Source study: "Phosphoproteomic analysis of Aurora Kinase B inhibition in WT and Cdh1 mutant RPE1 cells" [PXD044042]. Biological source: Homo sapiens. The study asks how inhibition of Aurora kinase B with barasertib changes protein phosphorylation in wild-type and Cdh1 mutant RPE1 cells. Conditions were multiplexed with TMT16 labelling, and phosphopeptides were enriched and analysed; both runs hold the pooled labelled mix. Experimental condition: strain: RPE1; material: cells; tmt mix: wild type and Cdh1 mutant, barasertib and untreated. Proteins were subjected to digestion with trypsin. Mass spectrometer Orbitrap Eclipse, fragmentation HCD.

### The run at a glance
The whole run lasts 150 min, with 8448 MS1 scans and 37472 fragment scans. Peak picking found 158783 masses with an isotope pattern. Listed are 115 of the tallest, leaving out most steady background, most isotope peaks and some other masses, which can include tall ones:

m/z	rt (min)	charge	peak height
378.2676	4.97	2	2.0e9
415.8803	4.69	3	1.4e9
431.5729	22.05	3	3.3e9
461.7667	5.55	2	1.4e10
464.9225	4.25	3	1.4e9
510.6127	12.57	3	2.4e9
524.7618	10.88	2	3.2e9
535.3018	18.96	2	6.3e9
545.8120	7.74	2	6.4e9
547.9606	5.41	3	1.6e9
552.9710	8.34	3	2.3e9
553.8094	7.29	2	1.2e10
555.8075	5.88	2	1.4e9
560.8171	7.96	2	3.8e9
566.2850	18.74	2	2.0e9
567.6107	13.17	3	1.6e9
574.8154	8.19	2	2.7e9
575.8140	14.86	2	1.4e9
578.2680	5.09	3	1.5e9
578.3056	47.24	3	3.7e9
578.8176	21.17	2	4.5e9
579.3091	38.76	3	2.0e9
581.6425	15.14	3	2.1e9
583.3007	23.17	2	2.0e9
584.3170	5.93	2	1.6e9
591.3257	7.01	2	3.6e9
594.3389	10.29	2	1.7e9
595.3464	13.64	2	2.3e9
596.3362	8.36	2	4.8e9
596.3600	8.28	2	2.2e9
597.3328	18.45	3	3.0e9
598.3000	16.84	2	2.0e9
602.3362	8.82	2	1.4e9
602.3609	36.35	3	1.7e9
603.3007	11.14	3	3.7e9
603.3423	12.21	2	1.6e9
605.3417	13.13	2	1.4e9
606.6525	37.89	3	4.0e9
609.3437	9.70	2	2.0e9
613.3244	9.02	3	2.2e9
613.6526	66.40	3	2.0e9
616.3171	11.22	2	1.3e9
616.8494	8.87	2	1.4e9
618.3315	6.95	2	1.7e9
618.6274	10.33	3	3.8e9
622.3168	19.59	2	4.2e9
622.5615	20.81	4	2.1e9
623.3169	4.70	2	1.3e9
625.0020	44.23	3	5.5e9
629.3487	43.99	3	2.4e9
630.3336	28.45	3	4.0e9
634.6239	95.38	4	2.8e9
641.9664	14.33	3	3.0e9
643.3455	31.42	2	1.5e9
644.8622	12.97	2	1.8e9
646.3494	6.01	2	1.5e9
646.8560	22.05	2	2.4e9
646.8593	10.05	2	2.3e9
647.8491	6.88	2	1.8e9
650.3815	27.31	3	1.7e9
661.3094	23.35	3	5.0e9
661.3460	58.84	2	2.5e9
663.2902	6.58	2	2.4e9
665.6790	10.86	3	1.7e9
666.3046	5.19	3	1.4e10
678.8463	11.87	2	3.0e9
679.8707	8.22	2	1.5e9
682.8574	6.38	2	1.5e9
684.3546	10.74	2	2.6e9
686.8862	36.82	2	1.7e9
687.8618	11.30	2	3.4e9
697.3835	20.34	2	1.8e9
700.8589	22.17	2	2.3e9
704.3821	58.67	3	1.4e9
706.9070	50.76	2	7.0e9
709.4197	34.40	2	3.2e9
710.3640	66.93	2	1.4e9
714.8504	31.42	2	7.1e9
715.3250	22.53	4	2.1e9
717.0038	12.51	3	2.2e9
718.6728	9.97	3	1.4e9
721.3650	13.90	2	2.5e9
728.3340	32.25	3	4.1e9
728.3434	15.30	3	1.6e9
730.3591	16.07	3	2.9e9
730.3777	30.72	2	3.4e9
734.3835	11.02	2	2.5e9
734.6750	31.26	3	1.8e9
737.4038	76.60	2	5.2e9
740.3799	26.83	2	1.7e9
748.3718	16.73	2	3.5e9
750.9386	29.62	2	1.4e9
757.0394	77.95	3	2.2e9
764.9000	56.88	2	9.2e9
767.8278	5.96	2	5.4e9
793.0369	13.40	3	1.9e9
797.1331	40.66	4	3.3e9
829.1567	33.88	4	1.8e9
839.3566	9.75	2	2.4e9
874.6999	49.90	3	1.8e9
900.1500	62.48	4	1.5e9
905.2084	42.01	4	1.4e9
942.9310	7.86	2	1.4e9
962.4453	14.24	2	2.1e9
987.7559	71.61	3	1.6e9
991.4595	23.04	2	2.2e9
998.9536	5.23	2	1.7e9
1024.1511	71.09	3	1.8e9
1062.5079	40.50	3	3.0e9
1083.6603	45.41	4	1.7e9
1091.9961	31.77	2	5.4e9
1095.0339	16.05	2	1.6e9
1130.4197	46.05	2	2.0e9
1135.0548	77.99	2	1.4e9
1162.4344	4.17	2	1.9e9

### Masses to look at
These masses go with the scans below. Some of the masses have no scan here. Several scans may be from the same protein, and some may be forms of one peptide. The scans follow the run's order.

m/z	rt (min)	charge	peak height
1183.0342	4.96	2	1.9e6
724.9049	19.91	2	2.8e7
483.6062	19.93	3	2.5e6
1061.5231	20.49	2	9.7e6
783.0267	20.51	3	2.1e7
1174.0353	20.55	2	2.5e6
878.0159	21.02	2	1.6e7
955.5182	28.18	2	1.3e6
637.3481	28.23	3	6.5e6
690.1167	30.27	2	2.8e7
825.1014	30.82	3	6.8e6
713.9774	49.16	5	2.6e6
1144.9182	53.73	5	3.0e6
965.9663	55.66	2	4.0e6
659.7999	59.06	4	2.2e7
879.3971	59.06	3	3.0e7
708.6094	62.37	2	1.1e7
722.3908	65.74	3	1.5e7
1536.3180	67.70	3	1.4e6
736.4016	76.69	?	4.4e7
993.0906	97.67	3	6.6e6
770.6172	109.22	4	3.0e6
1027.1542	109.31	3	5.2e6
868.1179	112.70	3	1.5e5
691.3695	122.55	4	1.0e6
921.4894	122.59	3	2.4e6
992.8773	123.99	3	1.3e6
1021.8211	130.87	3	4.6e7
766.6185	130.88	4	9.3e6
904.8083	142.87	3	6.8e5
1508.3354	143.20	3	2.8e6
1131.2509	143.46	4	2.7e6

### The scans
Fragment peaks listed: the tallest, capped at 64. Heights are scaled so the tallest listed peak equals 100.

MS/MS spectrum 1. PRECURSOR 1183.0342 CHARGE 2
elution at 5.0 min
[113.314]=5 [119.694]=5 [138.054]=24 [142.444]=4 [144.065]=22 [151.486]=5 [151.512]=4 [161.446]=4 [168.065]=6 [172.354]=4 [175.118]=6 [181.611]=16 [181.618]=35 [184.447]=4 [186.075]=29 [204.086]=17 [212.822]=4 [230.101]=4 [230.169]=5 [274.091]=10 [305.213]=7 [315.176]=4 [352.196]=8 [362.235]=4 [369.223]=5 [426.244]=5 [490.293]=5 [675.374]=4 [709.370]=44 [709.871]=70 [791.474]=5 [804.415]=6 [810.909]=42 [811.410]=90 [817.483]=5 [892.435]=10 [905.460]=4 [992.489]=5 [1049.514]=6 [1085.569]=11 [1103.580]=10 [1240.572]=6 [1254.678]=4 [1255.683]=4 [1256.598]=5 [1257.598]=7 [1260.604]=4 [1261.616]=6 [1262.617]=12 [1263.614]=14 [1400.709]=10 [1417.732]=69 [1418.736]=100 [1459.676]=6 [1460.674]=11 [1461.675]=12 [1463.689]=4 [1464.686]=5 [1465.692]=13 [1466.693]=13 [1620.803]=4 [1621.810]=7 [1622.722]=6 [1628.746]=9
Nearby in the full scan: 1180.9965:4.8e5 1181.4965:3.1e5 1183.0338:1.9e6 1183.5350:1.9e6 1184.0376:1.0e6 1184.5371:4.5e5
Suggested sequence: [TMTpro]-GQGQETSGPPR, carrying O-linked sugar of composition HexNAc1Hex1NeuAc2 (+947.323 Da) at an undetermined site (90%)
Ions assigned:
138.054: HexNAc fragment
144.065: HexNAc fragment
168.065: HexNAc-2H2O
175.118: y1
186.075: HexNAc-H2O
204.086: HexNAc
274.091: NeuAc-H2O
305.213: intact tag
352.196: y3-NH3
362.235: b1
369.223: y3
426.244: y4
490.293: b2
675.374: b4
709.370: Y0^2+
709.871: Y0^2+ iso1
804.415: b5
810.909: Y1^2+
905.460: b6
992.489: b7
1049.514: b8
1417.732: Y0
1418.736: Y0 iso1
1620.803: Y1
1621.810: Y1 iso1

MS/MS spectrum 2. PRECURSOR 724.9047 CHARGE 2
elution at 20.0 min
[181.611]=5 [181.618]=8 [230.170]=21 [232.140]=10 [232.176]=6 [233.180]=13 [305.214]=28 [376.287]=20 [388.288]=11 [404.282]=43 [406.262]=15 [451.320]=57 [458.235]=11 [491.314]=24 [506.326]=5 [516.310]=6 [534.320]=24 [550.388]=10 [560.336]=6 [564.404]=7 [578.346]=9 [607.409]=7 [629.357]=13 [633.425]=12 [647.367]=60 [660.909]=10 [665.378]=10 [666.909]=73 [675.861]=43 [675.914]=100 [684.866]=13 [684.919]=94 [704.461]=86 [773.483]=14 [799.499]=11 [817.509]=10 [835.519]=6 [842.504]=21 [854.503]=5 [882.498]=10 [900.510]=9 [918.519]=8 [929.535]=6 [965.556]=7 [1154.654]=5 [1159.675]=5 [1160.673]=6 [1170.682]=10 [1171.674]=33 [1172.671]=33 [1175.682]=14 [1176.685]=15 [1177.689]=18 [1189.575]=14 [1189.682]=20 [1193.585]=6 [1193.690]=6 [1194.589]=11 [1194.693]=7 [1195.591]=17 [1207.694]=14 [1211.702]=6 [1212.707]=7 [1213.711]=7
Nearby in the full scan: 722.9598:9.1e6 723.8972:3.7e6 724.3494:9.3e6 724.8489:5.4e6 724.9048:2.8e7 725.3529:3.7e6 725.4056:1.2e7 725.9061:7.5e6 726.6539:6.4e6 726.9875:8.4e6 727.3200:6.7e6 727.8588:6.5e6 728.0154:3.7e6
Suggested sequence: [TMTpro]-VSSS[Phospho]PGVK[TMTpro] (98%)
Ions assigned:
305.214: intact tag
376.287: a1
404.282: b1
451.320: y1
491.314: b2
550.388: y2
560.336: b3-H2O
578.346: b3
607.409: y3
647.367: b4-H3PO4
675.914: prec-H3PO4^2+
704.461: y4
773.483: y5-H3PO4
900.510: b7-H3PO4

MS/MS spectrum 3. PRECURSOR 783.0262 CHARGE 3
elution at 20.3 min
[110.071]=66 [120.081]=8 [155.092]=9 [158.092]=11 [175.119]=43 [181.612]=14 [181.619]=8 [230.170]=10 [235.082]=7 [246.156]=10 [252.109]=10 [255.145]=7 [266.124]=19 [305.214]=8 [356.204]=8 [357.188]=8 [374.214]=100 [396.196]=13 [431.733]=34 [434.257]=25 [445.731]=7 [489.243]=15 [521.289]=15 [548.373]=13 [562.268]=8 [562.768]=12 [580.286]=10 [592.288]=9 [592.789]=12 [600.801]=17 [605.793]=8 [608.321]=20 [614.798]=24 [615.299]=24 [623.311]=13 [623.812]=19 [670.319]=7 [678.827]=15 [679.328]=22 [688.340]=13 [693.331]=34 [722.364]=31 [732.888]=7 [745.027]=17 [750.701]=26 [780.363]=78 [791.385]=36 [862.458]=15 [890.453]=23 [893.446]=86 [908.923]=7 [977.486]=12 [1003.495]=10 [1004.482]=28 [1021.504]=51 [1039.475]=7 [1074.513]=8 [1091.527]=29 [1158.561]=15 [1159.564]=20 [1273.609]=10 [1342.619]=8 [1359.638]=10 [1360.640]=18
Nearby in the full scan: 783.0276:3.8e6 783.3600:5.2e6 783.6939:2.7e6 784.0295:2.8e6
Suggested sequence: [TMTpro]-ESSNS[Phospho]VSNHQLSGFDQAR (99%)
Ions assigned:
110.071: imm. H
120.081: imm. F
158.092: y1-NH3
175.119: y1
246.156: y2
252.109: int(NH)
266.124: int(HQ)
305.214: intact tag
356.204: y3-H2O
357.188: y3-NH3
374.214: y3
434.257: b1
489.243: y4
521.289: b2
608.321: b3
614.798: b9-H3PO4^2+
615.299: b9-H3PO4^2+ iso1
678.827: b10-H3PO4^2+
679.328: b10-H3PO4^2+ iso1
693.331: y6
722.364: b4
780.363: y7
791.385: b5-H3PO4
890.453: b6-H3PO4
893.446: y8
977.486: b7-H3PO4
1003.495: y9-H2O
1004.482: y9-NH3
1021.504: y9
1091.527: b8-H3PO4
1158.561: y10
1159.564: y10 iso1
1342.619: y12-NH3
1359.638: y12

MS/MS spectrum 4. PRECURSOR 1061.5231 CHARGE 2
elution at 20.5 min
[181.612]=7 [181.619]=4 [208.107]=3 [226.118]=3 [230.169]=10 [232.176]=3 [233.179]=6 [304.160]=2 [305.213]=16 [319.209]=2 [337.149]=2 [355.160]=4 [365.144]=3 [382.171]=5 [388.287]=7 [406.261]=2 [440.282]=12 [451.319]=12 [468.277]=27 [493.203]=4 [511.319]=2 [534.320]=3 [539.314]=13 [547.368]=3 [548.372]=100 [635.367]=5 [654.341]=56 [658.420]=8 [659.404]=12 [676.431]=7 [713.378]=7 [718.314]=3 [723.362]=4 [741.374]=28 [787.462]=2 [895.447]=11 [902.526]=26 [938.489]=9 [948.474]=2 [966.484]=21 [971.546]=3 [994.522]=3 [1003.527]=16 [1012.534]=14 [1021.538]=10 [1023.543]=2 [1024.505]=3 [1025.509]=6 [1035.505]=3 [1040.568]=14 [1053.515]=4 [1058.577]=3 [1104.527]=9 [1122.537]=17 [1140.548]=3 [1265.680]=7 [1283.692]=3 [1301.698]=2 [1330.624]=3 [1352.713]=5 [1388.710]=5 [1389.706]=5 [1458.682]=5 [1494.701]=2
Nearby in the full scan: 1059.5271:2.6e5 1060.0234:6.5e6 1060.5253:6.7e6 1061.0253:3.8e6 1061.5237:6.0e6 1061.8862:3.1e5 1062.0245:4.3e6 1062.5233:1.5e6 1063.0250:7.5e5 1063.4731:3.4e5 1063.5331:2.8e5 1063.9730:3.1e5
Suggested sequence: [TMTpro]-YADSPGASS[Phospho]PEQPK[TMTpro] (99%)
Ions assigned:
226.118: int(QP)
305.213: intact tag
337.149: int(PEQ-H2O)
355.160: int(PEQ)
440.282: a1
451.319: y1
468.277: b1
511.319: a2
539.314: b2
548.372: y2
654.341: b3
658.420: y3-H2O
659.404: y3-NH3
676.431: y3
713.378: a4
723.362: b4-H2O
741.374: b4
787.462: y4-H2O
895.447: b6
902.526: y5
938.489: a7
948.474: b7-H2O
966.484: b7
971.546: y6-H3PO4
1012.534: prec-H3PO4^2+
1035.505: b8-H2O
1053.515: b8
1058.577: y7-H3PO4
1122.537: b9-H3PO4
1283.692: y10-H3PO4

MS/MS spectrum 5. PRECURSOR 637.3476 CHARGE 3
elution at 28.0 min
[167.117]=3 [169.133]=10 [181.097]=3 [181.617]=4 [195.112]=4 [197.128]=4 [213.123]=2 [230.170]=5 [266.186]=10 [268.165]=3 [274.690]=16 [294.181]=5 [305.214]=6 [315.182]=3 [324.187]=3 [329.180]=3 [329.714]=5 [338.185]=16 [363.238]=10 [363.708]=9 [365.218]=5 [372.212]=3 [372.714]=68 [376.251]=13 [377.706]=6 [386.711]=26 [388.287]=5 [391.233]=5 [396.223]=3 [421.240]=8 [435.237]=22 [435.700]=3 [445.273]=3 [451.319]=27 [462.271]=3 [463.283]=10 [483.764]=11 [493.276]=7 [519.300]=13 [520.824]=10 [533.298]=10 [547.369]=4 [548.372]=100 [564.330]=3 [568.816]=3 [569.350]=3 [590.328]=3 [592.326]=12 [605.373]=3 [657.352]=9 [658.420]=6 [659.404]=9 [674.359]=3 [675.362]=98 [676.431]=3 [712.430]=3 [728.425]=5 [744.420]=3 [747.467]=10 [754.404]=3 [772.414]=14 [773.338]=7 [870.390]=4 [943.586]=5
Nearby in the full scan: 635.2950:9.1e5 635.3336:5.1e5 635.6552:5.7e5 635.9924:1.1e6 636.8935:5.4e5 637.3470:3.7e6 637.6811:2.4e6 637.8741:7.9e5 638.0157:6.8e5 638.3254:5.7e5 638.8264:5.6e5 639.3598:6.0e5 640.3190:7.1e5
Suggested sequence: [TMTpro]-ASET[Phospho]PPPVAQPK[TMTpro] (99%)
Ions assigned:
167.117: int(PP-CO)
169.133: int(PV-CO)
195.112: int(PP)
197.128: int(PV)
268.165: int(PVA)
274.690: y2^2+
294.181: int(PPV)
305.214: intact tag
365.218: int(PPVA)
376.251: b1
391.233: int(PPPV)
396.223: int(PVAQ)
445.273: b2-H2O
451.319: y1
462.271: int(PPPVA)
463.283: b2
493.276: int(PPVAQ)
520.824: y7^2+
548.372: y2
564.330: a3
569.350: y8^2+
590.328: int(PPPVAQ)
592.326: b3
658.420: y3-H2O
659.404: y3-NH3
675.362: b4-H3PO4
676.431: y3
747.467: y4
772.414: b5-H3PO4
773.338: b4
870.390: b5
943.586: y6

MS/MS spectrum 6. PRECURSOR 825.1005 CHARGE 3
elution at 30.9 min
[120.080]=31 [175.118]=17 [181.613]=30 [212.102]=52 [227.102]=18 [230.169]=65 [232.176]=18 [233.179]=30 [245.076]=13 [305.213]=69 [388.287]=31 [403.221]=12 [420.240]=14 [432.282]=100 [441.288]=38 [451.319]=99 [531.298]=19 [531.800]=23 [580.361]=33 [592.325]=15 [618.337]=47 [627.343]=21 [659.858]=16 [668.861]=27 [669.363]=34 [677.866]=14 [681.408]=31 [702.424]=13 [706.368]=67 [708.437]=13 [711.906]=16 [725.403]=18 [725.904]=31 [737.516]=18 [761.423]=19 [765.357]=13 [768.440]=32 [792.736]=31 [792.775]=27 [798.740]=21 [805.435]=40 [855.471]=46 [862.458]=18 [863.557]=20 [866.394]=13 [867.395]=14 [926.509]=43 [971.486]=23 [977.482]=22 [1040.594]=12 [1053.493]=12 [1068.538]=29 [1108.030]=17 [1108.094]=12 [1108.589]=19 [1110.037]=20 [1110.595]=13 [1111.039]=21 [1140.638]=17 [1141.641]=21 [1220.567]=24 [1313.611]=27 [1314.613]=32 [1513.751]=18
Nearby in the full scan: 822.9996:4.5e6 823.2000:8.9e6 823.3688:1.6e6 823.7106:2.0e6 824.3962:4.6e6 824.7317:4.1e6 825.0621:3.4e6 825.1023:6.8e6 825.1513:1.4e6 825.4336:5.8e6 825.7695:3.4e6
Suggested sequence: [TMTpro]-K[TMTpro]GS[Phospho]PC[Carbamidomethyl]DTLASSTEK[TMTpro] (98%)
Ions assigned:
305.213: intact tag
432.282: b3-H3PO4^2+
451.319: y1
580.361: y2
618.337: b6-H3PO4^2+
668.861: b7-H3PO4^2+
669.363: b7-H3PO4^2+ iso1
681.408: y3
725.403: b8-H3PO4^2+
725.904: b8-H3PO4^2+ iso1
737.516: b1
768.440: y4
855.471: y5
863.557: b3-H3PO4
926.509: y6
1140.638: y8
1141.641: y8 iso1

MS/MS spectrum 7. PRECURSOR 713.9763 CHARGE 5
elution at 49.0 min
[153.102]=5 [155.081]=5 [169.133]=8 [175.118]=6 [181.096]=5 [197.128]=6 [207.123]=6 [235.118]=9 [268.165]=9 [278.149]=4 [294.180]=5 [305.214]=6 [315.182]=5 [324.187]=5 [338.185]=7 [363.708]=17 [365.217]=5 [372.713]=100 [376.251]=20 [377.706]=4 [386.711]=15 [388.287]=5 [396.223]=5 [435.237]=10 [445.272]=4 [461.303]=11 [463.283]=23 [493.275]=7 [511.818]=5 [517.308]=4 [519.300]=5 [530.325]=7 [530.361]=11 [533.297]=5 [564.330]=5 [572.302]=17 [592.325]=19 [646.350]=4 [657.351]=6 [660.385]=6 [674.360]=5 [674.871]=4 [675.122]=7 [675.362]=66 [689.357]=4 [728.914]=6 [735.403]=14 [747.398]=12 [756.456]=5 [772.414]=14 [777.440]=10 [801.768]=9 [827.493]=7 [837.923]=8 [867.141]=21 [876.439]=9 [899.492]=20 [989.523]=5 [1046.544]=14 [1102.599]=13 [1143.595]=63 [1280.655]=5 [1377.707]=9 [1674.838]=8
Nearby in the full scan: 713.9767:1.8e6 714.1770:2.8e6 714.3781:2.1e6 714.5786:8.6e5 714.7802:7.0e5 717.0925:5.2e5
Relative to scan 5, the neutral mass is about 1655.82 Da heavier. Recurring here: that scan's b1, b2 and b3. Moved by the same mass, divided by the ion's charge: scan 5's y2^2+ to 1102.599 (y17^2+ here).
Suggested sequence: [TMTpro]-ASET[Phospho]PPPVAQPK[TMTpro]PEAPHPGLETTLQER (99%)
Ions assigned:
155.081: int(PG)
169.133: int(PV-CO)
175.118: y1
197.128: int(PV)
207.123: int(PH-CO)
235.118: int(PH)
268.165: int(PVA)
294.180: int(PPV)
305.214: intact tag
365.217: int(PPVA)
376.251: b1
396.223: int(PVAQ)
445.272: b2-H2O
463.283: b2
493.275: int(PPVAQ)
530.361: int(PK[TMTpro])
564.330: a3
572.302: y10^2+
592.325: b3
646.350: y5
675.362: b4-H3PO4
689.357: y12^2+
735.403: y17^3+
747.398: y6
756.456: int(PK[TMTpro]PE)
772.414: b5-H3PO4
801.768: y19^3+
827.493: int(PK[TMTpro]PEA)
837.923: y15^2+
867.141: y21^3+
876.439: y7
899.492: y22^3+
989.523: y8
1046.544: y9
1102.599: y17^2+
1143.595: y10
1280.655: y11
1377.707: y12
1674.838: y15

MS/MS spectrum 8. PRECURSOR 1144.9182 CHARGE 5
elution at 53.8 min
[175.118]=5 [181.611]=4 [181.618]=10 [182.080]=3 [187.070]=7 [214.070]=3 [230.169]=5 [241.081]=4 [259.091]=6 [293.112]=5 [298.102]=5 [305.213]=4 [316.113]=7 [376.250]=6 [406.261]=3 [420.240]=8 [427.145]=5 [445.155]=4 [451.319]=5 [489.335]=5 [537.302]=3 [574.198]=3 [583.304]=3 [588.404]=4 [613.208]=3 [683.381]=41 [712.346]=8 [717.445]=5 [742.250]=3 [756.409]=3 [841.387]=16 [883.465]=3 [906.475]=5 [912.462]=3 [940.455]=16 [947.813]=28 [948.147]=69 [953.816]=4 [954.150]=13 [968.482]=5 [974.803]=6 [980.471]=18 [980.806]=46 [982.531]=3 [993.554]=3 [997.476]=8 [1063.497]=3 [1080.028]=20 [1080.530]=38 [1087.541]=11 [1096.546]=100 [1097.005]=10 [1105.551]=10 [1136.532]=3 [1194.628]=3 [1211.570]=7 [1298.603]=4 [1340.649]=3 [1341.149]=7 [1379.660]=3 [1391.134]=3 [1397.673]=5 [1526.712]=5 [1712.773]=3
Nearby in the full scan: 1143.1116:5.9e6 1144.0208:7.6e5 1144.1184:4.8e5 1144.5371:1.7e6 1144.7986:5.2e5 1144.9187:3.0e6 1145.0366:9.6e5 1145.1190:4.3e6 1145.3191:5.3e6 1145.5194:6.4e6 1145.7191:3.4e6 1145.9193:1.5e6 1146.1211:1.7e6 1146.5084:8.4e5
Suggested sequence: no confident match

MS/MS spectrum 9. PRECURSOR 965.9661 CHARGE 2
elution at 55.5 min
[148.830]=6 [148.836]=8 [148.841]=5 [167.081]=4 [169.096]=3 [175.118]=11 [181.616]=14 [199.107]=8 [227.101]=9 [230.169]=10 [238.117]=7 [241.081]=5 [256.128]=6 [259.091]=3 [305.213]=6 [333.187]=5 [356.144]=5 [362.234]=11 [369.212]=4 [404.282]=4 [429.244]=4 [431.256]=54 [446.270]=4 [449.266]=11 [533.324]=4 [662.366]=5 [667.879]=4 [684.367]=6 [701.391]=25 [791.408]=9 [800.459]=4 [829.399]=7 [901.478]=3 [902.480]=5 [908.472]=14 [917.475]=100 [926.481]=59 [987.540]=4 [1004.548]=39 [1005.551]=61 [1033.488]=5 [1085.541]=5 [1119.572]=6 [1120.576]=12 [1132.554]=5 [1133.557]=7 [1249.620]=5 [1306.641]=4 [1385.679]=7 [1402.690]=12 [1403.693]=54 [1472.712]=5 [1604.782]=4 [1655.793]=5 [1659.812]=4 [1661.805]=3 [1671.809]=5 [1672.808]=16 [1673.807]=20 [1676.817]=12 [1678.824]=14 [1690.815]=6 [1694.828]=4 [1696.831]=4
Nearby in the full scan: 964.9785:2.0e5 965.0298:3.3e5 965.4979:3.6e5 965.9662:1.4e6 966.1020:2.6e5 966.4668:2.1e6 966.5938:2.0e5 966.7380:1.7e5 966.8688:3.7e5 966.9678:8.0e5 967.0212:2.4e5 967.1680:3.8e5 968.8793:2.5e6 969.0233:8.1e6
Suggested sequence: [TMTpro]-GS[Phospho]PGEDGFVPSALGTR (99%)
Ions assigned:
175.118: y1
238.117: int(PSA-H2O)
256.128: int(PSA)
305.213: intact tag
333.187: y3
362.234: b1
369.212: int(PSAL)
429.244: y4-NH3
431.256: b2-H3PO4
446.270: y4
684.367: y7-NH3
701.391: y7
800.459: y8
829.399: b6-H3PO4
1004.548: y10
1033.488: b8-H3PO4
1119.572: y11
1132.554: b9-H3PO4
1133.557: b9-H3PO4 iso1
1402.690: y14

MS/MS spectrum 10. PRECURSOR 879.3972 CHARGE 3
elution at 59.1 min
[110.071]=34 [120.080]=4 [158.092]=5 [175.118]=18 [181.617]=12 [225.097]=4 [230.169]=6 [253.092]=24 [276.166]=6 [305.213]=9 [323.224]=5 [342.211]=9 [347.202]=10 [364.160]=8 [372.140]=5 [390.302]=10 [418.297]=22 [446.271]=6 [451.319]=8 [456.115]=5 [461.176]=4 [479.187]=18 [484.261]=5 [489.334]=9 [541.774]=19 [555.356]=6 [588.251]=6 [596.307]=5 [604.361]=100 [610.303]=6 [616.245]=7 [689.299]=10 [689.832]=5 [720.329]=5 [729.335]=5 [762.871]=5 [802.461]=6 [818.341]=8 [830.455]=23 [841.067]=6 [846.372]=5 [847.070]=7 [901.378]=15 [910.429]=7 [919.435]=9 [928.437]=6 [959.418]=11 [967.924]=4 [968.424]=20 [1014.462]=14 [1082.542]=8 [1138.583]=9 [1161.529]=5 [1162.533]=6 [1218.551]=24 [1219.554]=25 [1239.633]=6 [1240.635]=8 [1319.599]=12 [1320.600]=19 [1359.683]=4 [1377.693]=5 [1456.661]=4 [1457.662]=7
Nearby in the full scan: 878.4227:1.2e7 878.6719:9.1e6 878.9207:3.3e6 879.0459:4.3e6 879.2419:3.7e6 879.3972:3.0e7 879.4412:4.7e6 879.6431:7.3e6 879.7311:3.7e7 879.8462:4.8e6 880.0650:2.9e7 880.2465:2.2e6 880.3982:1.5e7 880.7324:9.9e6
Suggested sequence: [TMTpro]-IADPEHDHTGFLT[Phospho]EY[Phospho]VATR (99%)
Ions assigned:
110.071: imm. H
120.080: imm. F
158.092: y1-NH3
175.118: y1
225.097: int(HD-CO)
253.092: int(HD)
276.166: y2
305.213: intact tag
347.202: y3
364.160: int(PEH)
390.302: a1
418.297: b1
446.271: y4
479.187: int(DPEH)
484.261: b6^2+
489.334: b2
541.774: b7^2+
604.361: b3
610.303: b8^2+
616.245: int(PEHDH)
689.299: y5
762.871: b11^2+
802.461: a5
818.341: y6
830.455: b5
901.378: y7-H3PO4
967.924: y16-H3PO4^2+
1014.462: y8-H3PO4
1082.542: b7
1161.529: y9-H3PO4
1162.533: y9-H3PO4 iso1
1218.551: y10-H3PO4
1219.554: y10-H3PO4 iso1
1319.599: y11-H3PO4
1320.600: y11-H3PO4 iso1
1456.661: y12-H3PO4
1457.662: y12-H3PO4 iso1

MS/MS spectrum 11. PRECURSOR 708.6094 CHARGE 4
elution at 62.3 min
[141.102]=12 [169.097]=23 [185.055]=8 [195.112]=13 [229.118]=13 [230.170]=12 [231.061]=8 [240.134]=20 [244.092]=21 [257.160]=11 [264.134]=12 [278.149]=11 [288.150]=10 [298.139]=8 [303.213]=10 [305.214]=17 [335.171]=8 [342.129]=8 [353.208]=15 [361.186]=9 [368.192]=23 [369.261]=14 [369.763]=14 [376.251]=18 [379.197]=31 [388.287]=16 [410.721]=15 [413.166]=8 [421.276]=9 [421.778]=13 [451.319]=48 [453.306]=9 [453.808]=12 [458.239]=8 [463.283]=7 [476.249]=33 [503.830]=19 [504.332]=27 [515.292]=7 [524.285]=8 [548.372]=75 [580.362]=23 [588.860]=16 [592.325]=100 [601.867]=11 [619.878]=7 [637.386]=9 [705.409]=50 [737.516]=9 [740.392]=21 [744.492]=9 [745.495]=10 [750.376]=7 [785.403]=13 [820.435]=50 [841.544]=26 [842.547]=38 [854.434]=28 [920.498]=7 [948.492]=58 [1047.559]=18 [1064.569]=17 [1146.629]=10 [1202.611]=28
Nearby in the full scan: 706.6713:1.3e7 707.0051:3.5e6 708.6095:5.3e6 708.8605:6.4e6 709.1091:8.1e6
Suggested sequence: [TMTpro]-ASEIDQVVPAAQSS[Phospho]PINC[Carbamidomethyl]EK[TMTpro] (75%); [TMTpro]-ASEIDQVVPAAQS[Phospho]SPINC[Carbamidomethyl]EK[TMTpro] (20%)
The peaks do not settle the modification site.
Ions assigned, assuming the first:
240.134: int(PAA)
305.214: intact tag
368.192: int(PAAQ)
376.251: b1
451.319: y1
463.283: b2
580.362: y2
592.325: b3
705.409: b4
740.392: y3
820.435: b5
854.434: y4
920.498: a6
948.492: b6
1047.559: b7
1064.569: y6
1146.629: b8

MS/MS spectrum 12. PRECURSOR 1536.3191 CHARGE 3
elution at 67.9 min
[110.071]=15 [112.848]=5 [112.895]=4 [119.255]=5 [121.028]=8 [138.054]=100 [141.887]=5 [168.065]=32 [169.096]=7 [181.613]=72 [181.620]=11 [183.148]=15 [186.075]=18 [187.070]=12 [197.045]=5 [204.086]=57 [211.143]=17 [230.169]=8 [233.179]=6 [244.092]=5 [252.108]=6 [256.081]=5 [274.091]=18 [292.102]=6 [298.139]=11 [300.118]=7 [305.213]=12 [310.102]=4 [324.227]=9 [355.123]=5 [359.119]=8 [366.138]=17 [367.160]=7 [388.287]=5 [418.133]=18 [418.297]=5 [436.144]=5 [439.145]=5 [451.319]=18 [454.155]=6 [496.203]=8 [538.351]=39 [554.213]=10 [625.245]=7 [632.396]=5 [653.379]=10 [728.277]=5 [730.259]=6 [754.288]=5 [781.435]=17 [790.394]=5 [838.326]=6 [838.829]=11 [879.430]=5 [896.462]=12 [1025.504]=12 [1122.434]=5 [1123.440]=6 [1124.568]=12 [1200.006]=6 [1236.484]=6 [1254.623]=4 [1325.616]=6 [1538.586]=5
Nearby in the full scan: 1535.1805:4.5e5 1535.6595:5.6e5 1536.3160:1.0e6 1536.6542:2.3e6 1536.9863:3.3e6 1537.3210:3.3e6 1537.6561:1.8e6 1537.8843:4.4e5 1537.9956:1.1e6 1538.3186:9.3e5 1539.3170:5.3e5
Suggested sequence: [Acetyl]-AGEGDQQDAAHNMGNHLPLLPAES[Phospho]EEEDEM[Oxidation]EVEDQDSK[TMTpro] (90%)
Ions assigned:
110.071: imm. H
244.092: int(GEG)
298.139: int(PAE)
300.118: b3
305.213: intact tag
324.227: int(LPL)
359.119: int(DQD)
451.319: y1
454.155: b5-H2O
538.351: y2
653.379: y3
728.277: b7
781.435: y4
838.326: b16^2+
838.829: b16^2+ iso1
879.430: y5-NH3
896.462: y5
1025.504: y6
1122.434: b11
1123.440: b11 iso1
1124.568: y7
1236.484: b12
1538.586: b15

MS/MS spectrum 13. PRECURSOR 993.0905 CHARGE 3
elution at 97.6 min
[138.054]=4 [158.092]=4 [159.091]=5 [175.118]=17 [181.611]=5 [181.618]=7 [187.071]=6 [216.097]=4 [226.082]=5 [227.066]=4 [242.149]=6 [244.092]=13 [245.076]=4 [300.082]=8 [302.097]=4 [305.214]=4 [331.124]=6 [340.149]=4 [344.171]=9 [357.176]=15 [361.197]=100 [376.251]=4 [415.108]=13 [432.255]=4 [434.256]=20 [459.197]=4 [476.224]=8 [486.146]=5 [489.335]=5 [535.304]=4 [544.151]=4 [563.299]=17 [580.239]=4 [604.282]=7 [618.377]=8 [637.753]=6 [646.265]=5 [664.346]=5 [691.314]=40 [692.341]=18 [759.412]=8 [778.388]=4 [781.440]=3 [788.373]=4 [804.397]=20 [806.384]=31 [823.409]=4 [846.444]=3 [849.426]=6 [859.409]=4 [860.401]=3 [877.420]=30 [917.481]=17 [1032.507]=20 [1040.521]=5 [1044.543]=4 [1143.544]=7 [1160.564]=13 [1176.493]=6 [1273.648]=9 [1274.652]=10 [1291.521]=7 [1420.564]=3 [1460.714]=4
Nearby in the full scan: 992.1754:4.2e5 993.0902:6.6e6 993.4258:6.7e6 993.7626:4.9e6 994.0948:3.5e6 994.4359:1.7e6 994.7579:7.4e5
Suggested sequence: [TMTpro]-EEENADS[Phospho]DDEGELQDLLSQDWR (99%)
Ions assigned:
158.092: y1-NH3
159.091: imm. W
175.118: y1
187.071: int(AD)
216.097: int(SQ)
226.082: int(EN-H2O)
227.066: int(DE-H2O)
242.149: int(LQ)
244.092: int(EN)
245.076: int(DE)
302.097: int(DEG)
305.214: intact tag
331.124: int(SQD)
344.171: y2-NH3
357.176: int(LQD)
361.197: y2
434.256: b1
459.197: y3-NH3
476.224: y3
535.304: a2
563.299: b2
604.282: y4
664.346: a3
691.314: y5
692.341: b3
778.388: a4
788.373: b4-H2O
804.397: y6
806.384: b4
849.426: a5
859.409: b5-H2O
860.401: b5-NH3
877.420: b5
917.481: y7
1032.507: y8
1143.544: y9-NH3
1160.564: y9
1176.493: b8-H3PO4
1273.648: y10
1274.652: y10 iso1
1291.521: b9-H3PO4
1420.564: b10-H3PO4

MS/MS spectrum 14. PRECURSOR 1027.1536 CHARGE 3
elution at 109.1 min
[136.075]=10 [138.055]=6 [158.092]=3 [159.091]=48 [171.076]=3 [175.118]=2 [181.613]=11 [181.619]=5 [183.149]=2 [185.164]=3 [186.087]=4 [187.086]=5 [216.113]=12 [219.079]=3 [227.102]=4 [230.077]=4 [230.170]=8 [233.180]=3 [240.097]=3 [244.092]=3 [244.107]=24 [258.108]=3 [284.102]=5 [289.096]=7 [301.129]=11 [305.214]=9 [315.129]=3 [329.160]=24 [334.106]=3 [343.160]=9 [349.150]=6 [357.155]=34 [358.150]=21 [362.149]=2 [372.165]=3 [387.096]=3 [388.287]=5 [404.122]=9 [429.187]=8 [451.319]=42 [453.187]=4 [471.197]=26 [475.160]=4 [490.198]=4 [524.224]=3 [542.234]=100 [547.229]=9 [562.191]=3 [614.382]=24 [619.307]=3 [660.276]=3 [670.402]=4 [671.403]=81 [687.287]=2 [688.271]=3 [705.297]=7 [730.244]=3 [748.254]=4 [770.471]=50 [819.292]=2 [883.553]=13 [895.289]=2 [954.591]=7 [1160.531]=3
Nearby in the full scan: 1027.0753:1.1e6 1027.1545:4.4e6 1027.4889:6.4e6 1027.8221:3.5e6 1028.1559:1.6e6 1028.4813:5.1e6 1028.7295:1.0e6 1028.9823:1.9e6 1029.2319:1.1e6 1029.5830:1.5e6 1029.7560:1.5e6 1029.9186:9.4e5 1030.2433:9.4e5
Suggested sequence: [Acetyl]-AGWNAYIDNLM[Oxidation]ADGTC[Carbamidomethyl]QDAAIVGYK[TMTpro] (99%)
Ions assigned:
136.075: imm. Y
158.092: int(NA-CO)
159.091: imm. W
171.076: b2
186.087: int(NA)
216.113: int(GW-CO)
219.079: int(M[Oxidation]A)
230.077: int(DN)
244.092: int(QD)
244.107: int(GW)
258.108: int(DAA)
289.096: int(C[Carbamidomethyl]Q)
301.129: int(WN)
305.214: intact tag
315.129: int(QDA)
329.160: a3
334.106: int(M[Oxidation]AD)
343.160: int(IDN)
349.150: int(NAY)
357.155: b3
358.150: int(GWN)
372.165: int(WNA)
404.122: int(C[Carbamidomethyl]QD)
429.187: int(GWNA)
451.319: y1
453.187: b4-H2O
471.197: b4
475.160: int(C[Carbamidomethyl]QDA)
490.198: int(DNLM[Oxidation])
524.224: b5-H2O
542.234: b5
614.382: y2
671.403: y3
687.287: b6-H2O
688.271: b6-NH3
705.297: b6
770.471: y4
883.553: y5
954.591: y6
1160.531: b10

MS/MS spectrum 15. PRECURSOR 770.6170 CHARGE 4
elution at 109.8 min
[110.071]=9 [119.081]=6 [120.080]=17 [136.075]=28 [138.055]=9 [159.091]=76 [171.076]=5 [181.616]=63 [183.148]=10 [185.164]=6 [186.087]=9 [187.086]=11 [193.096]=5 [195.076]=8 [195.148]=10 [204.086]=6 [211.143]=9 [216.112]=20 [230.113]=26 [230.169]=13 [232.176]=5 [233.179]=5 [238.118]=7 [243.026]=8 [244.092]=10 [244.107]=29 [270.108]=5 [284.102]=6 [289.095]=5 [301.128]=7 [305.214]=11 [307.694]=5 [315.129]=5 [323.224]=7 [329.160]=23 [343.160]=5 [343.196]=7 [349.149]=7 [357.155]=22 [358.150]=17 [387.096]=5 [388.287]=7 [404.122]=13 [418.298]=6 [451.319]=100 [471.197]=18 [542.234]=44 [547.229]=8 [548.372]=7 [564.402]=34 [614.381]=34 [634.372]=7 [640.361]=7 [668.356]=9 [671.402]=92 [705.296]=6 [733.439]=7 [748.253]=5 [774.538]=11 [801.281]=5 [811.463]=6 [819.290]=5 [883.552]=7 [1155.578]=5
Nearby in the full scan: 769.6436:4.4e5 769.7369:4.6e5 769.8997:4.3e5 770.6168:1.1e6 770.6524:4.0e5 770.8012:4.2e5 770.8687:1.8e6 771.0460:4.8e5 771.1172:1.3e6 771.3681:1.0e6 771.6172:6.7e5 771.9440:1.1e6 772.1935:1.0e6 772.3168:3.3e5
Same neutral mass as scan 14, at another charge. The peaks in common include that scan's b3, b4, b5, b6, y1, y2, y3 and y5.
Suggested sequence: [Acetyl]-AGWNAYIDNLM[Oxidation]ADGTC[Carbamidomethyl]QDAAIVGYK[TMTpro] (90%)
Ions assigned:
136.075: imm. Y
159.091: imm. W
171.076: b2
186.087: int(NA)
216.112: int(GW-CO)
244.092: int(QD)
244.107: int(GW)
289.095: int(C[Carbamidomethyl]Q)
301.128: int(WN)
305.214: intact tag
307.694: y2^2+
315.129: int(QDA)
329.160: a3
343.160: int(IDN)
349.149: int(NAY)
357.155: b3
358.150: int(GWN)
404.122: int(C[Carbamidomethyl]QD)
451.319: y1
471.197: b4
542.234: b5
614.381: y2
671.402: y3
705.296: b6
883.552: y5

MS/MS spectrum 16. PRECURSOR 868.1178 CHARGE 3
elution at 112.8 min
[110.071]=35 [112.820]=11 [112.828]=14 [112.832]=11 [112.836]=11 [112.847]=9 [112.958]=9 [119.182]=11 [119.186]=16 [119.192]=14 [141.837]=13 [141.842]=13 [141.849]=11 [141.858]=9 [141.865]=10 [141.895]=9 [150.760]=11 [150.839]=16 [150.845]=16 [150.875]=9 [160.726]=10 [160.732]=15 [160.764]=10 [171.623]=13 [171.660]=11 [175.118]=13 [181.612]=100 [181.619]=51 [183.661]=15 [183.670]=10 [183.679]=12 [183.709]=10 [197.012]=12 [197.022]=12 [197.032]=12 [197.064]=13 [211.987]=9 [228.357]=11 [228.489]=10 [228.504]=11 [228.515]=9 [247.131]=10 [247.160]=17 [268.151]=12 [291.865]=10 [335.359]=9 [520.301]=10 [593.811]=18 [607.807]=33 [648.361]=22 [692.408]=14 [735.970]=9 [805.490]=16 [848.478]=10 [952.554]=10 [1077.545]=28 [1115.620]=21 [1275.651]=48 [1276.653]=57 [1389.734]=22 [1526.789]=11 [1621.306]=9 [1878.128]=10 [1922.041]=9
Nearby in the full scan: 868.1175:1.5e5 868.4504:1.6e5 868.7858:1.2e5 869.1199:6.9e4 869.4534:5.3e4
Suggested sequence: [TMTpro]-SQQLSNDHIC[Carbamidomethyl]YFLYQILR (99%)
Ions assigned:
110.071: imm. H
175.118: y1
520.301: b2
607.807: b8^2+
648.361: b3
692.408: y5
805.490: y6
848.478: b5
952.554: y7
1077.545: b7
1115.620: y8
1275.651: y9
1276.653: y9 iso1

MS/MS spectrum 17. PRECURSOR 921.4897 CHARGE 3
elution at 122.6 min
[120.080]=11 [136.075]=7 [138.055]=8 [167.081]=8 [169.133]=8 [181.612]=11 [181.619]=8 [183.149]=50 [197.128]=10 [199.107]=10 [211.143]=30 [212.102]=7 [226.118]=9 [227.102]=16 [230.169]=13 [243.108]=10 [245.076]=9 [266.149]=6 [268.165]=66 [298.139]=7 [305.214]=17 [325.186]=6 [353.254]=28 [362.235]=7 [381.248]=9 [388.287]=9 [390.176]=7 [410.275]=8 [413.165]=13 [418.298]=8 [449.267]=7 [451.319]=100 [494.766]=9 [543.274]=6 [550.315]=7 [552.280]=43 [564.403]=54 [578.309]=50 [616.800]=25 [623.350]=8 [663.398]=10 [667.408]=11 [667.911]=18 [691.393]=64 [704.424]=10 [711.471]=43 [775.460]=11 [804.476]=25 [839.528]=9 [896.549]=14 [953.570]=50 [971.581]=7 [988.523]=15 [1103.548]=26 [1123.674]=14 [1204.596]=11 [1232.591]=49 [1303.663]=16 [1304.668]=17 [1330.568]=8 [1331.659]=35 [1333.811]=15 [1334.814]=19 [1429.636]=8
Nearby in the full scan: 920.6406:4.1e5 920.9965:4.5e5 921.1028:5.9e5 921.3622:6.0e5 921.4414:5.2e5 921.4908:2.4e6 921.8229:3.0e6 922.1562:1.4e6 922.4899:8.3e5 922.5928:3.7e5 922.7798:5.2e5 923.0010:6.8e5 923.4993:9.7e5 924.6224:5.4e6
Suggested sequence: [TMTpro]-GSELLS[Phospho]DDEVPLGIGGQFLK[TMTpro] (99%)
Ions assigned:
120.080: imm. F
169.133: int(VP-CO)
183.149: int(PL-CO)
197.128: int(VP)
211.143: int(PL)
243.108: int(GGQ)
245.076: int(DE)
268.165: int(PLG)
305.214: intact tag
362.235: b1
381.248: int(PLGI)
390.176: int(GGQF)
449.267: b2
451.319: y1
550.315: a3
564.403: y2
578.309: b3
663.398: a4
667.408: y10^2+
667.911: y10^2+ iso1
691.393: b4
711.471: y3
804.476: b5
839.528: y4
896.549: y5
953.570: y6
988.523: b7-H3PO4
1103.548: b8-H3PO4
1123.674: y8
1232.591: b9-H3PO4
1330.568: b9
1331.659: b10-H3PO4
1333.811: y10
1334.814: y10 iso1
1429.636: b10

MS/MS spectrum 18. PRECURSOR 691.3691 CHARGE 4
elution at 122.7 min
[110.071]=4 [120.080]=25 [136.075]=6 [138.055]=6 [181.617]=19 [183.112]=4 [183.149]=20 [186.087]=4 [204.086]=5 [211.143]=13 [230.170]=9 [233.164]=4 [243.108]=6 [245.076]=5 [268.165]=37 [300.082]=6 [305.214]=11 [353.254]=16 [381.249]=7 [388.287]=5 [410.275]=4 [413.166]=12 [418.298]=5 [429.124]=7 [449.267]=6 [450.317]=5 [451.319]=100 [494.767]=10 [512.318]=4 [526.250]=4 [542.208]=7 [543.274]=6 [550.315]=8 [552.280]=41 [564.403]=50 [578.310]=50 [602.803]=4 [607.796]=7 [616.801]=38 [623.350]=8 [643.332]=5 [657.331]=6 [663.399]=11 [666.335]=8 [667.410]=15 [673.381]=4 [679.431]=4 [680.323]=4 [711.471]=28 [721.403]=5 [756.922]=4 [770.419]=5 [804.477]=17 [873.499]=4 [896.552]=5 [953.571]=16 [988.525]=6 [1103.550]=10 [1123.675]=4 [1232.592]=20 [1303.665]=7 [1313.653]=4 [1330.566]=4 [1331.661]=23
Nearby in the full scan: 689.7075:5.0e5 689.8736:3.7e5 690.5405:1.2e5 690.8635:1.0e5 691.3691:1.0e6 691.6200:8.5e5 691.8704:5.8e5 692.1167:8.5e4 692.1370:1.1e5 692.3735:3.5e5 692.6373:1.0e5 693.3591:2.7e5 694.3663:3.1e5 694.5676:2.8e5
Same neutral mass as scan 17, at another charge and at about the same time. The peaks in common include scan 17's b9, y1, y2, y3, y5, y6, y8 and y10^2+.
Suggested sequence: [TMTpro]-GSELLS[Phospho]DDEVPLGIGGQFLK[TMTpro] (99%)
Ions assigned:
120.080: imm. F
183.149: int(PL-CO)
186.087: int(GQ)
211.143: int(PL)
243.108: int(GGQ)
245.076: int(DE)
268.165: int(PLG)
305.214: intact tag
381.249: int(PLGI)
449.267: b2
451.319: y1
550.315: a3
564.403: y2
578.310: b3
667.410: y10^2+
673.381: b4-H2O
711.471: y3
804.477: b5
873.499: b6-H3PO4
896.552: y5
953.571: y6
988.525: b7-H3PO4
1103.550: b8-H3PO4
1123.675: y8
1232.592: b9-H3PO4
1330.566: b9
1331.661: b10-H3PO4

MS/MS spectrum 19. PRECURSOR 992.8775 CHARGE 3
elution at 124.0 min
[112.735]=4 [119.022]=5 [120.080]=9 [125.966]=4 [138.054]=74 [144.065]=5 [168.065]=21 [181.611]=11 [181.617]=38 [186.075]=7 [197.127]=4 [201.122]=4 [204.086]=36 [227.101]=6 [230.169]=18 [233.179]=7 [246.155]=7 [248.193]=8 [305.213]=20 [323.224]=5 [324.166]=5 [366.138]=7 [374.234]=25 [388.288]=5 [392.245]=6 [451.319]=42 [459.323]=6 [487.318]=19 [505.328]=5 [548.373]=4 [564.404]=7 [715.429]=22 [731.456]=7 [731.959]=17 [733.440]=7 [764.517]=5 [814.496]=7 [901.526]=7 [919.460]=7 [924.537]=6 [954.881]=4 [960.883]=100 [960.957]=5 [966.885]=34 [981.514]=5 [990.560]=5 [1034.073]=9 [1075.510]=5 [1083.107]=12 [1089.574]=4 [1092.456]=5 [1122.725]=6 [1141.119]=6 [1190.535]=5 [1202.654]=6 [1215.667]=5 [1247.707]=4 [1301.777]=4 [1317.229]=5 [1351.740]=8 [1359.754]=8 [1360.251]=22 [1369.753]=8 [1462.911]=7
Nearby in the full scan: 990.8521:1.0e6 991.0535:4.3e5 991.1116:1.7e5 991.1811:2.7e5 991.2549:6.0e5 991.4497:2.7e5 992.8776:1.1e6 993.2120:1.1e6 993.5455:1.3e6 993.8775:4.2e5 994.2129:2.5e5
Suggested sequence: [TMTpro]-S[Phospho]ILDVSMGAQEPSRPLFSLIK[TMTpro] (45%); [TMTpro]-SILDVS[Phospho]MGAQEPSRPLFSLIK[TMTpro] (45%)
The peaks do not settle the modification site.
Ions assigned, assuming the first:
120.080: imm. F
305.213: intact tag
451.319: y1
487.318: b2-H3PO4
564.404: y2
715.429: b4-H3PO4
731.456: y10^2+
764.517: y4
814.496: b5-H3PO4
901.526: b6-H3PO4
919.460: b14-H2O^2+
981.514: b6-H2O
1089.574: b8-H3PO4

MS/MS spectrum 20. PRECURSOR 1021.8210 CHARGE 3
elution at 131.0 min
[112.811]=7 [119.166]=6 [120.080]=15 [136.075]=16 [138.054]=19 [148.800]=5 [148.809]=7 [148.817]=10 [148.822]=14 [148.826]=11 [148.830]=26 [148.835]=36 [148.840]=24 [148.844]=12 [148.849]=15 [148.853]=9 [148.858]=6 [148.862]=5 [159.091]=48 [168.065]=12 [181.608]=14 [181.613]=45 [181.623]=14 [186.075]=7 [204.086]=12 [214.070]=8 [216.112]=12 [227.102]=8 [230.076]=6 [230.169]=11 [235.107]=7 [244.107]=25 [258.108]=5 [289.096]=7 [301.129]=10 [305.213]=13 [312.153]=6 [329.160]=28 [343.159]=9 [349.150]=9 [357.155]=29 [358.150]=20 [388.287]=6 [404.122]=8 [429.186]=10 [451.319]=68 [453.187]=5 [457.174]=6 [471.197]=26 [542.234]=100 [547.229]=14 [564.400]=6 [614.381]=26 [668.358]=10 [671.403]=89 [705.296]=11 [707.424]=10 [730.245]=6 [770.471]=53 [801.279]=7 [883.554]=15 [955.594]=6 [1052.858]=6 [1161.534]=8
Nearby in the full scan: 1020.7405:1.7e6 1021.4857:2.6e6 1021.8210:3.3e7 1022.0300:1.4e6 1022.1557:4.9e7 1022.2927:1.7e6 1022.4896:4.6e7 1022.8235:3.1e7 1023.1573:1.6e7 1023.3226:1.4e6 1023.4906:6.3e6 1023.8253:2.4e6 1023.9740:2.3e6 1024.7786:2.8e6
Relative to scan 15, this peptide measures about 16.00 Da lighter. Recurring here: that scan's b3, b4, b5, b6, y1, y2, y3 and y5.
Suggested sequence: [Acetyl]-AGWNAYIDNLMADGTC[Carbamidomethyl]QDAAIVGYK[TMTpro] (90%)
Ions assigned:
136.075: imm. Y
159.091: imm. W
216.112: int(GW-CO)
230.076: int(DN)
235.107: int(AY)
244.107: int(GW)
258.108: int(DAA)
289.096: int(C[Carbamidomethyl]Q)
301.129: int(WN)
305.213: intact tag
329.160: a3
343.159: int(IDN)
349.150: int(NAY)
357.155: b3
358.150: int(GWN)
404.122: int(C[Carbamidomethyl]QD)
429.186: int(GWNA)
451.319: y1
453.187: b4-H2O
471.197: b4
542.234: b5
614.381: y2
671.403: y3
705.296: b6
770.471: y4
883.554: y5

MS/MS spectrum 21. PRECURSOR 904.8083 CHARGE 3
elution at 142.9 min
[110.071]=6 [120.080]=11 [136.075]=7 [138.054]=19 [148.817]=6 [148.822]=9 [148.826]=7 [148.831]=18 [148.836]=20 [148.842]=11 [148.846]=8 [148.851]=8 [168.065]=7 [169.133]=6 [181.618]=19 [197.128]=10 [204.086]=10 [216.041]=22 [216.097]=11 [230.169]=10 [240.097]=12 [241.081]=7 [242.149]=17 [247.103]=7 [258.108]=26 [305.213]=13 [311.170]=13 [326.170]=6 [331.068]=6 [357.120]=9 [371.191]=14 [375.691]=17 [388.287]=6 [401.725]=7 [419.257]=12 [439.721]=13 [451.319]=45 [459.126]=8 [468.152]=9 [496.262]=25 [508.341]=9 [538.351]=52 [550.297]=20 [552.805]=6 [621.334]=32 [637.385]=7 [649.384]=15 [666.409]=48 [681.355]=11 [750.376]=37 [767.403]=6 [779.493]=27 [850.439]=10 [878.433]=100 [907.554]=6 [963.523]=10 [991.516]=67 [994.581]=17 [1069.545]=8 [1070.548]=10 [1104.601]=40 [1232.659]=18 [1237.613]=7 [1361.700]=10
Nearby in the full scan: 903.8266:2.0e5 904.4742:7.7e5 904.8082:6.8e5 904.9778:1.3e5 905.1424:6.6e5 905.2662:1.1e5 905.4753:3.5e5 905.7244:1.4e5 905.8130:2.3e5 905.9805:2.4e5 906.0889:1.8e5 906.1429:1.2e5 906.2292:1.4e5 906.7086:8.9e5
Suggested sequence: [TMTpro]-NMAEQIIQEIY[Phospho]SQIQSK[TMTpro] isolated at M+1 (90%)
Ions assigned:
136.075: imm. Y
216.041: imm. Y(ph)
216.097: int(SQ)
240.097: int(EQ-H2O)
242.149: int(QI)
258.108: int(EQ)
305.213: intact tag
331.068: int(Y[Phospho]S)
357.120: int(IY[Phospho])
371.191: int(EQI)
419.257: b1
451.319: y1
459.126: int(Y[Phospho]SQ)
538.351: y2
550.297: b2
621.334: b3
649.384: y3-NH3
666.409: y3
750.376: b4
779.493: y4
850.439: a5
878.433: b5
907.554: y5
963.523: a6
991.516: b6
994.581: y6
1104.601: b7
1232.659: b8
1237.613: y7
1361.700: b9

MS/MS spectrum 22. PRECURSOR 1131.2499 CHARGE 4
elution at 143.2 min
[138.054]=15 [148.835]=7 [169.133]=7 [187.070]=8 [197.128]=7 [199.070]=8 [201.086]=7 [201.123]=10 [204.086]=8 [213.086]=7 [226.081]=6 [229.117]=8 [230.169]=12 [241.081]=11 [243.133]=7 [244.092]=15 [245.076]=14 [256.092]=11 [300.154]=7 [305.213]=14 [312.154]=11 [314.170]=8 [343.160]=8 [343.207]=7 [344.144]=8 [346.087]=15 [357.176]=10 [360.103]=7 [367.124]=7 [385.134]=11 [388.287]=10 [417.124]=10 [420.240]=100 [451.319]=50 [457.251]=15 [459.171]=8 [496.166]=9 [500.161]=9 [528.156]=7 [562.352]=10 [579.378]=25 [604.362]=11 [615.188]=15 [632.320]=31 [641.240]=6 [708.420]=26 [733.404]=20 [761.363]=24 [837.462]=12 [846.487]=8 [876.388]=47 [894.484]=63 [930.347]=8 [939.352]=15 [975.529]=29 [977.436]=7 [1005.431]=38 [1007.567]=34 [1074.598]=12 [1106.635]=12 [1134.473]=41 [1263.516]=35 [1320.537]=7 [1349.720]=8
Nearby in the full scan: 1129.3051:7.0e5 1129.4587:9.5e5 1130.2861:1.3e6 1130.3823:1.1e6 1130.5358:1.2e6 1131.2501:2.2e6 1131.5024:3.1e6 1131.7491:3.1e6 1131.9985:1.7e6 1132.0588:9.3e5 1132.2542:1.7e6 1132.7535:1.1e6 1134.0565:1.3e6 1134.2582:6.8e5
Suggested sequence: [TMTpro]-DPDEDEEEGT[Phospho]DEDDLEADDDLLAELNEVLGEEQK[TMTpro] (90%)
Ions assigned:
187.070: int(EG)
201.086: int(EA)
201.123: int(DL-CO)
213.086: int(PD)
226.081: int(NE-H2O)
229.117: int(DL)
243.133: int(LE)
244.092: int(NE)
245.076: int(DE)
300.154: int(LGE)
305.213: intact tag
314.170: int(LEA)
343.160: int(NEV)
344.144: int(DDL)
346.087: int(DDD)
357.176: int(ELN)
360.103: int(DED)
417.124: int(ADDD)
420.240: b1
451.319: y1
459.171: int(DDDL)
562.352: y2-NH3
579.378: y2
632.320: b3
708.420: y3
761.363: b4
837.462: y4
876.388: b5
894.484: y5
977.436: a6
1005.431: b6
1007.567: y6
1106.635: y7
1134.473: b7
1263.516: b8
1320.537: b9
1349.720: y9

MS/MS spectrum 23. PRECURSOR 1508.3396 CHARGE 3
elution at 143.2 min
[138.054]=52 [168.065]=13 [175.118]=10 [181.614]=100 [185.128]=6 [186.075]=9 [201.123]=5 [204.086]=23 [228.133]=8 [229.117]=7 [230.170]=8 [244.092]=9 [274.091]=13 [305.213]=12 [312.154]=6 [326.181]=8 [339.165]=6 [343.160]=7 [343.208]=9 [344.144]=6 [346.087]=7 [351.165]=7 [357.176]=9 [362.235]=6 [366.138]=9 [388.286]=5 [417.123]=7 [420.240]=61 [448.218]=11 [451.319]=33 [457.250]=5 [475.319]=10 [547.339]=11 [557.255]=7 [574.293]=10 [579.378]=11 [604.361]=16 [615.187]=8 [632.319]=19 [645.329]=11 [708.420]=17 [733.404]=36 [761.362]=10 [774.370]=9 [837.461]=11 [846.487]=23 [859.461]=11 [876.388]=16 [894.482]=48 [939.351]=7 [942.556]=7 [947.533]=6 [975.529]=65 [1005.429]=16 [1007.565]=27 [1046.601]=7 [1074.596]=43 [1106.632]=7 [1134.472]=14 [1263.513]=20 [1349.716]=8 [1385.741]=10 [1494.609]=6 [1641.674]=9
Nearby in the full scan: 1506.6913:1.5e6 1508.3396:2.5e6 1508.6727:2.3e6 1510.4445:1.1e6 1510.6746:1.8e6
Suggested sequence: [TMTpro]-DPDEDEEEGT[Phospho]DEDDLEADDDLLAELNEVLGEEQK[TMTpro] isolated at M+1 (90%)
Ions assigned:
305.213: intact tag
339.165: int(ELN-H2O)
343.160: int(NEV)
344.144: int(DDL)
346.087: int(DDD)
357.176: int(ELN)
417.123: int(ADDD)
420.240: b1
451.319: y1
579.378: y2
632.319: b3
708.420: y3
761.362: b4
837.461: y4
876.388: b5
894.482: y5
1005.429: b6
1007.565: y6
1106.632: y7
1134.472: b7
1263.513: b8
1349.716: y9

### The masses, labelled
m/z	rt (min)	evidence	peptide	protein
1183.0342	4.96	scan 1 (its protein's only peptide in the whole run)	[TMTpro]-GQGQETSGPPR plus O-linked sugar of composition HexNAc1Hex1NeuAc2 (+947.323 Da), site not determined	B4GALT7 (rests on one peptide)
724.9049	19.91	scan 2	[TMTpro]-VSSS[Phospho]PGVK[TMTpro]	ELF1
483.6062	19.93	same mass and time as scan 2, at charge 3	[TMTpro]-VSSS[Phospho]PGVK[TMTpro]	ELF1
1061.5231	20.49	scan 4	[TMTpro]-YADSPGASS[Phospho]PEQPK[TMTpro]	ELF1
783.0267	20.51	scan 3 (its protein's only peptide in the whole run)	[TMTpro]-ESSNS[Phospho]VSNHQLSGFDQAR	HBS1L (rests on one peptide)
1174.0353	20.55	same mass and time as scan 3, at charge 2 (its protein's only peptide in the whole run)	[TMTpro]-ESSNS[Phospho]VSNHQLSGFDQAR	HBS1L (rests on one peptide)
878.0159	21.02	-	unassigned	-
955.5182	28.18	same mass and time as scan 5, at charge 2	[TMTpro]-ASET[Phospho]PPPVAQPK[TMTpro]	CC2D1A
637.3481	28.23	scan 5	[TMTpro]-ASET[Phospho]PPPVAQPK[TMTpro]	CC2D1A
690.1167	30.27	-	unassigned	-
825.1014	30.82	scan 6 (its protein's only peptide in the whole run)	[TMTpro]-K[TMTpro]GS[Phospho]PC[Carbamidomethyl]DTLASSTEK[TMTpro]	NCOA1 (rests on one peptide)
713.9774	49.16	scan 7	[TMTpro]-ASET[Phospho]PPPVAQPK[TMTpro]PEAPHPGLETTLQER	CC2D1A
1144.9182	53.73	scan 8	unassigned	-
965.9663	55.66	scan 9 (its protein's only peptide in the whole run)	[TMTpro]-GS[Phospho]PGEDGFVPSALGTR	EEF1AKMT2 (rests on one peptide)
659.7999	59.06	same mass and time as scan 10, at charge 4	[TMTpro]-IADPEHDHTGFLT[Phospho]EY[Phospho]VATR	MAPK3
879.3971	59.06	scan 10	[TMTpro]-IADPEHDHTGFLT[Phospho]EY[Phospho]VATR	MAPK3
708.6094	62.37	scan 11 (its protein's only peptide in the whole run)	[TMTpro]-ASEIDQVVPAAQSS[Phospho]PINC[Carbamidomethyl]EK[TMTpro] (site uncertain)	USP1 (rests on one peptide)
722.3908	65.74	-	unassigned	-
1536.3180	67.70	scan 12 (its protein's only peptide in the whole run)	[Acetyl]-AGEGDQQDAAHNMGNHLPLLPAES[Phospho]EEEDEM[Oxidation]EVEDQDSK[TMTpro]	CRBN (rests on one peptide)
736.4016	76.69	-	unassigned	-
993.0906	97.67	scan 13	[TMTpro]-EEENADS[Phospho]DDEGELQDLLSQDWR	ZNF830
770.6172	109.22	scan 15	[Acetyl]-AGWNAYIDNLM[Oxidation]ADGTC[Carbamidomethyl]QDAAIVGYK[TMTpro]	PFN1
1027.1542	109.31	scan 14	[Acetyl]-AGWNAYIDNLM[Oxidation]ADGTC[Carbamidomethyl]QDAAIVGYK[TMTpro]	PFN1
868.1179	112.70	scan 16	[TMTpro]-SQQLSNDHIC[Carbamidomethyl]YFLYQILR	MAPK3
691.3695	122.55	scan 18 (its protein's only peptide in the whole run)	[TMTpro]-GSELLS[Phospho]DDEVPLGIGGQFLK[TMTpro]	ZNF500 (rests on one peptide)
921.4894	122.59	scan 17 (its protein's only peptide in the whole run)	[TMTpro]-GSELLS[Phospho]DDEVPLGIGGQFLK[TMTpro]	ZNF500 (rests on one peptide)
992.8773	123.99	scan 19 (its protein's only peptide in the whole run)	[TMTpro]-S[Phospho]ILDVSMGAQEPSRPLFSLIK[TMTpro] (site uncertain)	TNFAIP2 (rests on one peptide)
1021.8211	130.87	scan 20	[Acetyl]-AGWNAYIDNLMADGTC[Carbamidomethyl]QDAAIVGYK[TMTpro]	PFN1
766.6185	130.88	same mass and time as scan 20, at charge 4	[Acetyl]-AGWNAYIDNLMADGTC[Carbamidomethyl]QDAAIVGYK[TMTpro]	PFN1
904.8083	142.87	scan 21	[TMTpro]-NMAEQIIQEIY[Phospho]SQIQSK[TMTpro] isolated at M+1	TKT
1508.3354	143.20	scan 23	[TMTpro]-DPDEDEEEGT[Phospho]DEDDLEADDDLLAELNEVLGEEQK[TMTpro] isolated at M+1	CC2D1A
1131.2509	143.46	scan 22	[TMTpro]-DPDEDEEEGT[Phospho]DEDDLEADDDLLAELNEVLGEEQK[TMTpro]	CC2D1A

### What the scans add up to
- Scans 2 and 4: 2 peptides of ETS-related transcription factor Elf-1 (ELF1, P32519). These scans cover residues 160-173 and 331-338 of its 619 residues.
- Scans 5, 7, 22 and 23: 3 peptides of Coiled-coil and C2 domain-containing protein 1A (CC2D1A, Q6P1N0). These scans cover residues 83-143 of its 951 residues.
- Scans 10 and 16: 2 peptides of Mitogen-activated protein kinase 3 (MAPK3, P27361). These scans cover residues 135-152 and 190-208 of its 379 residues.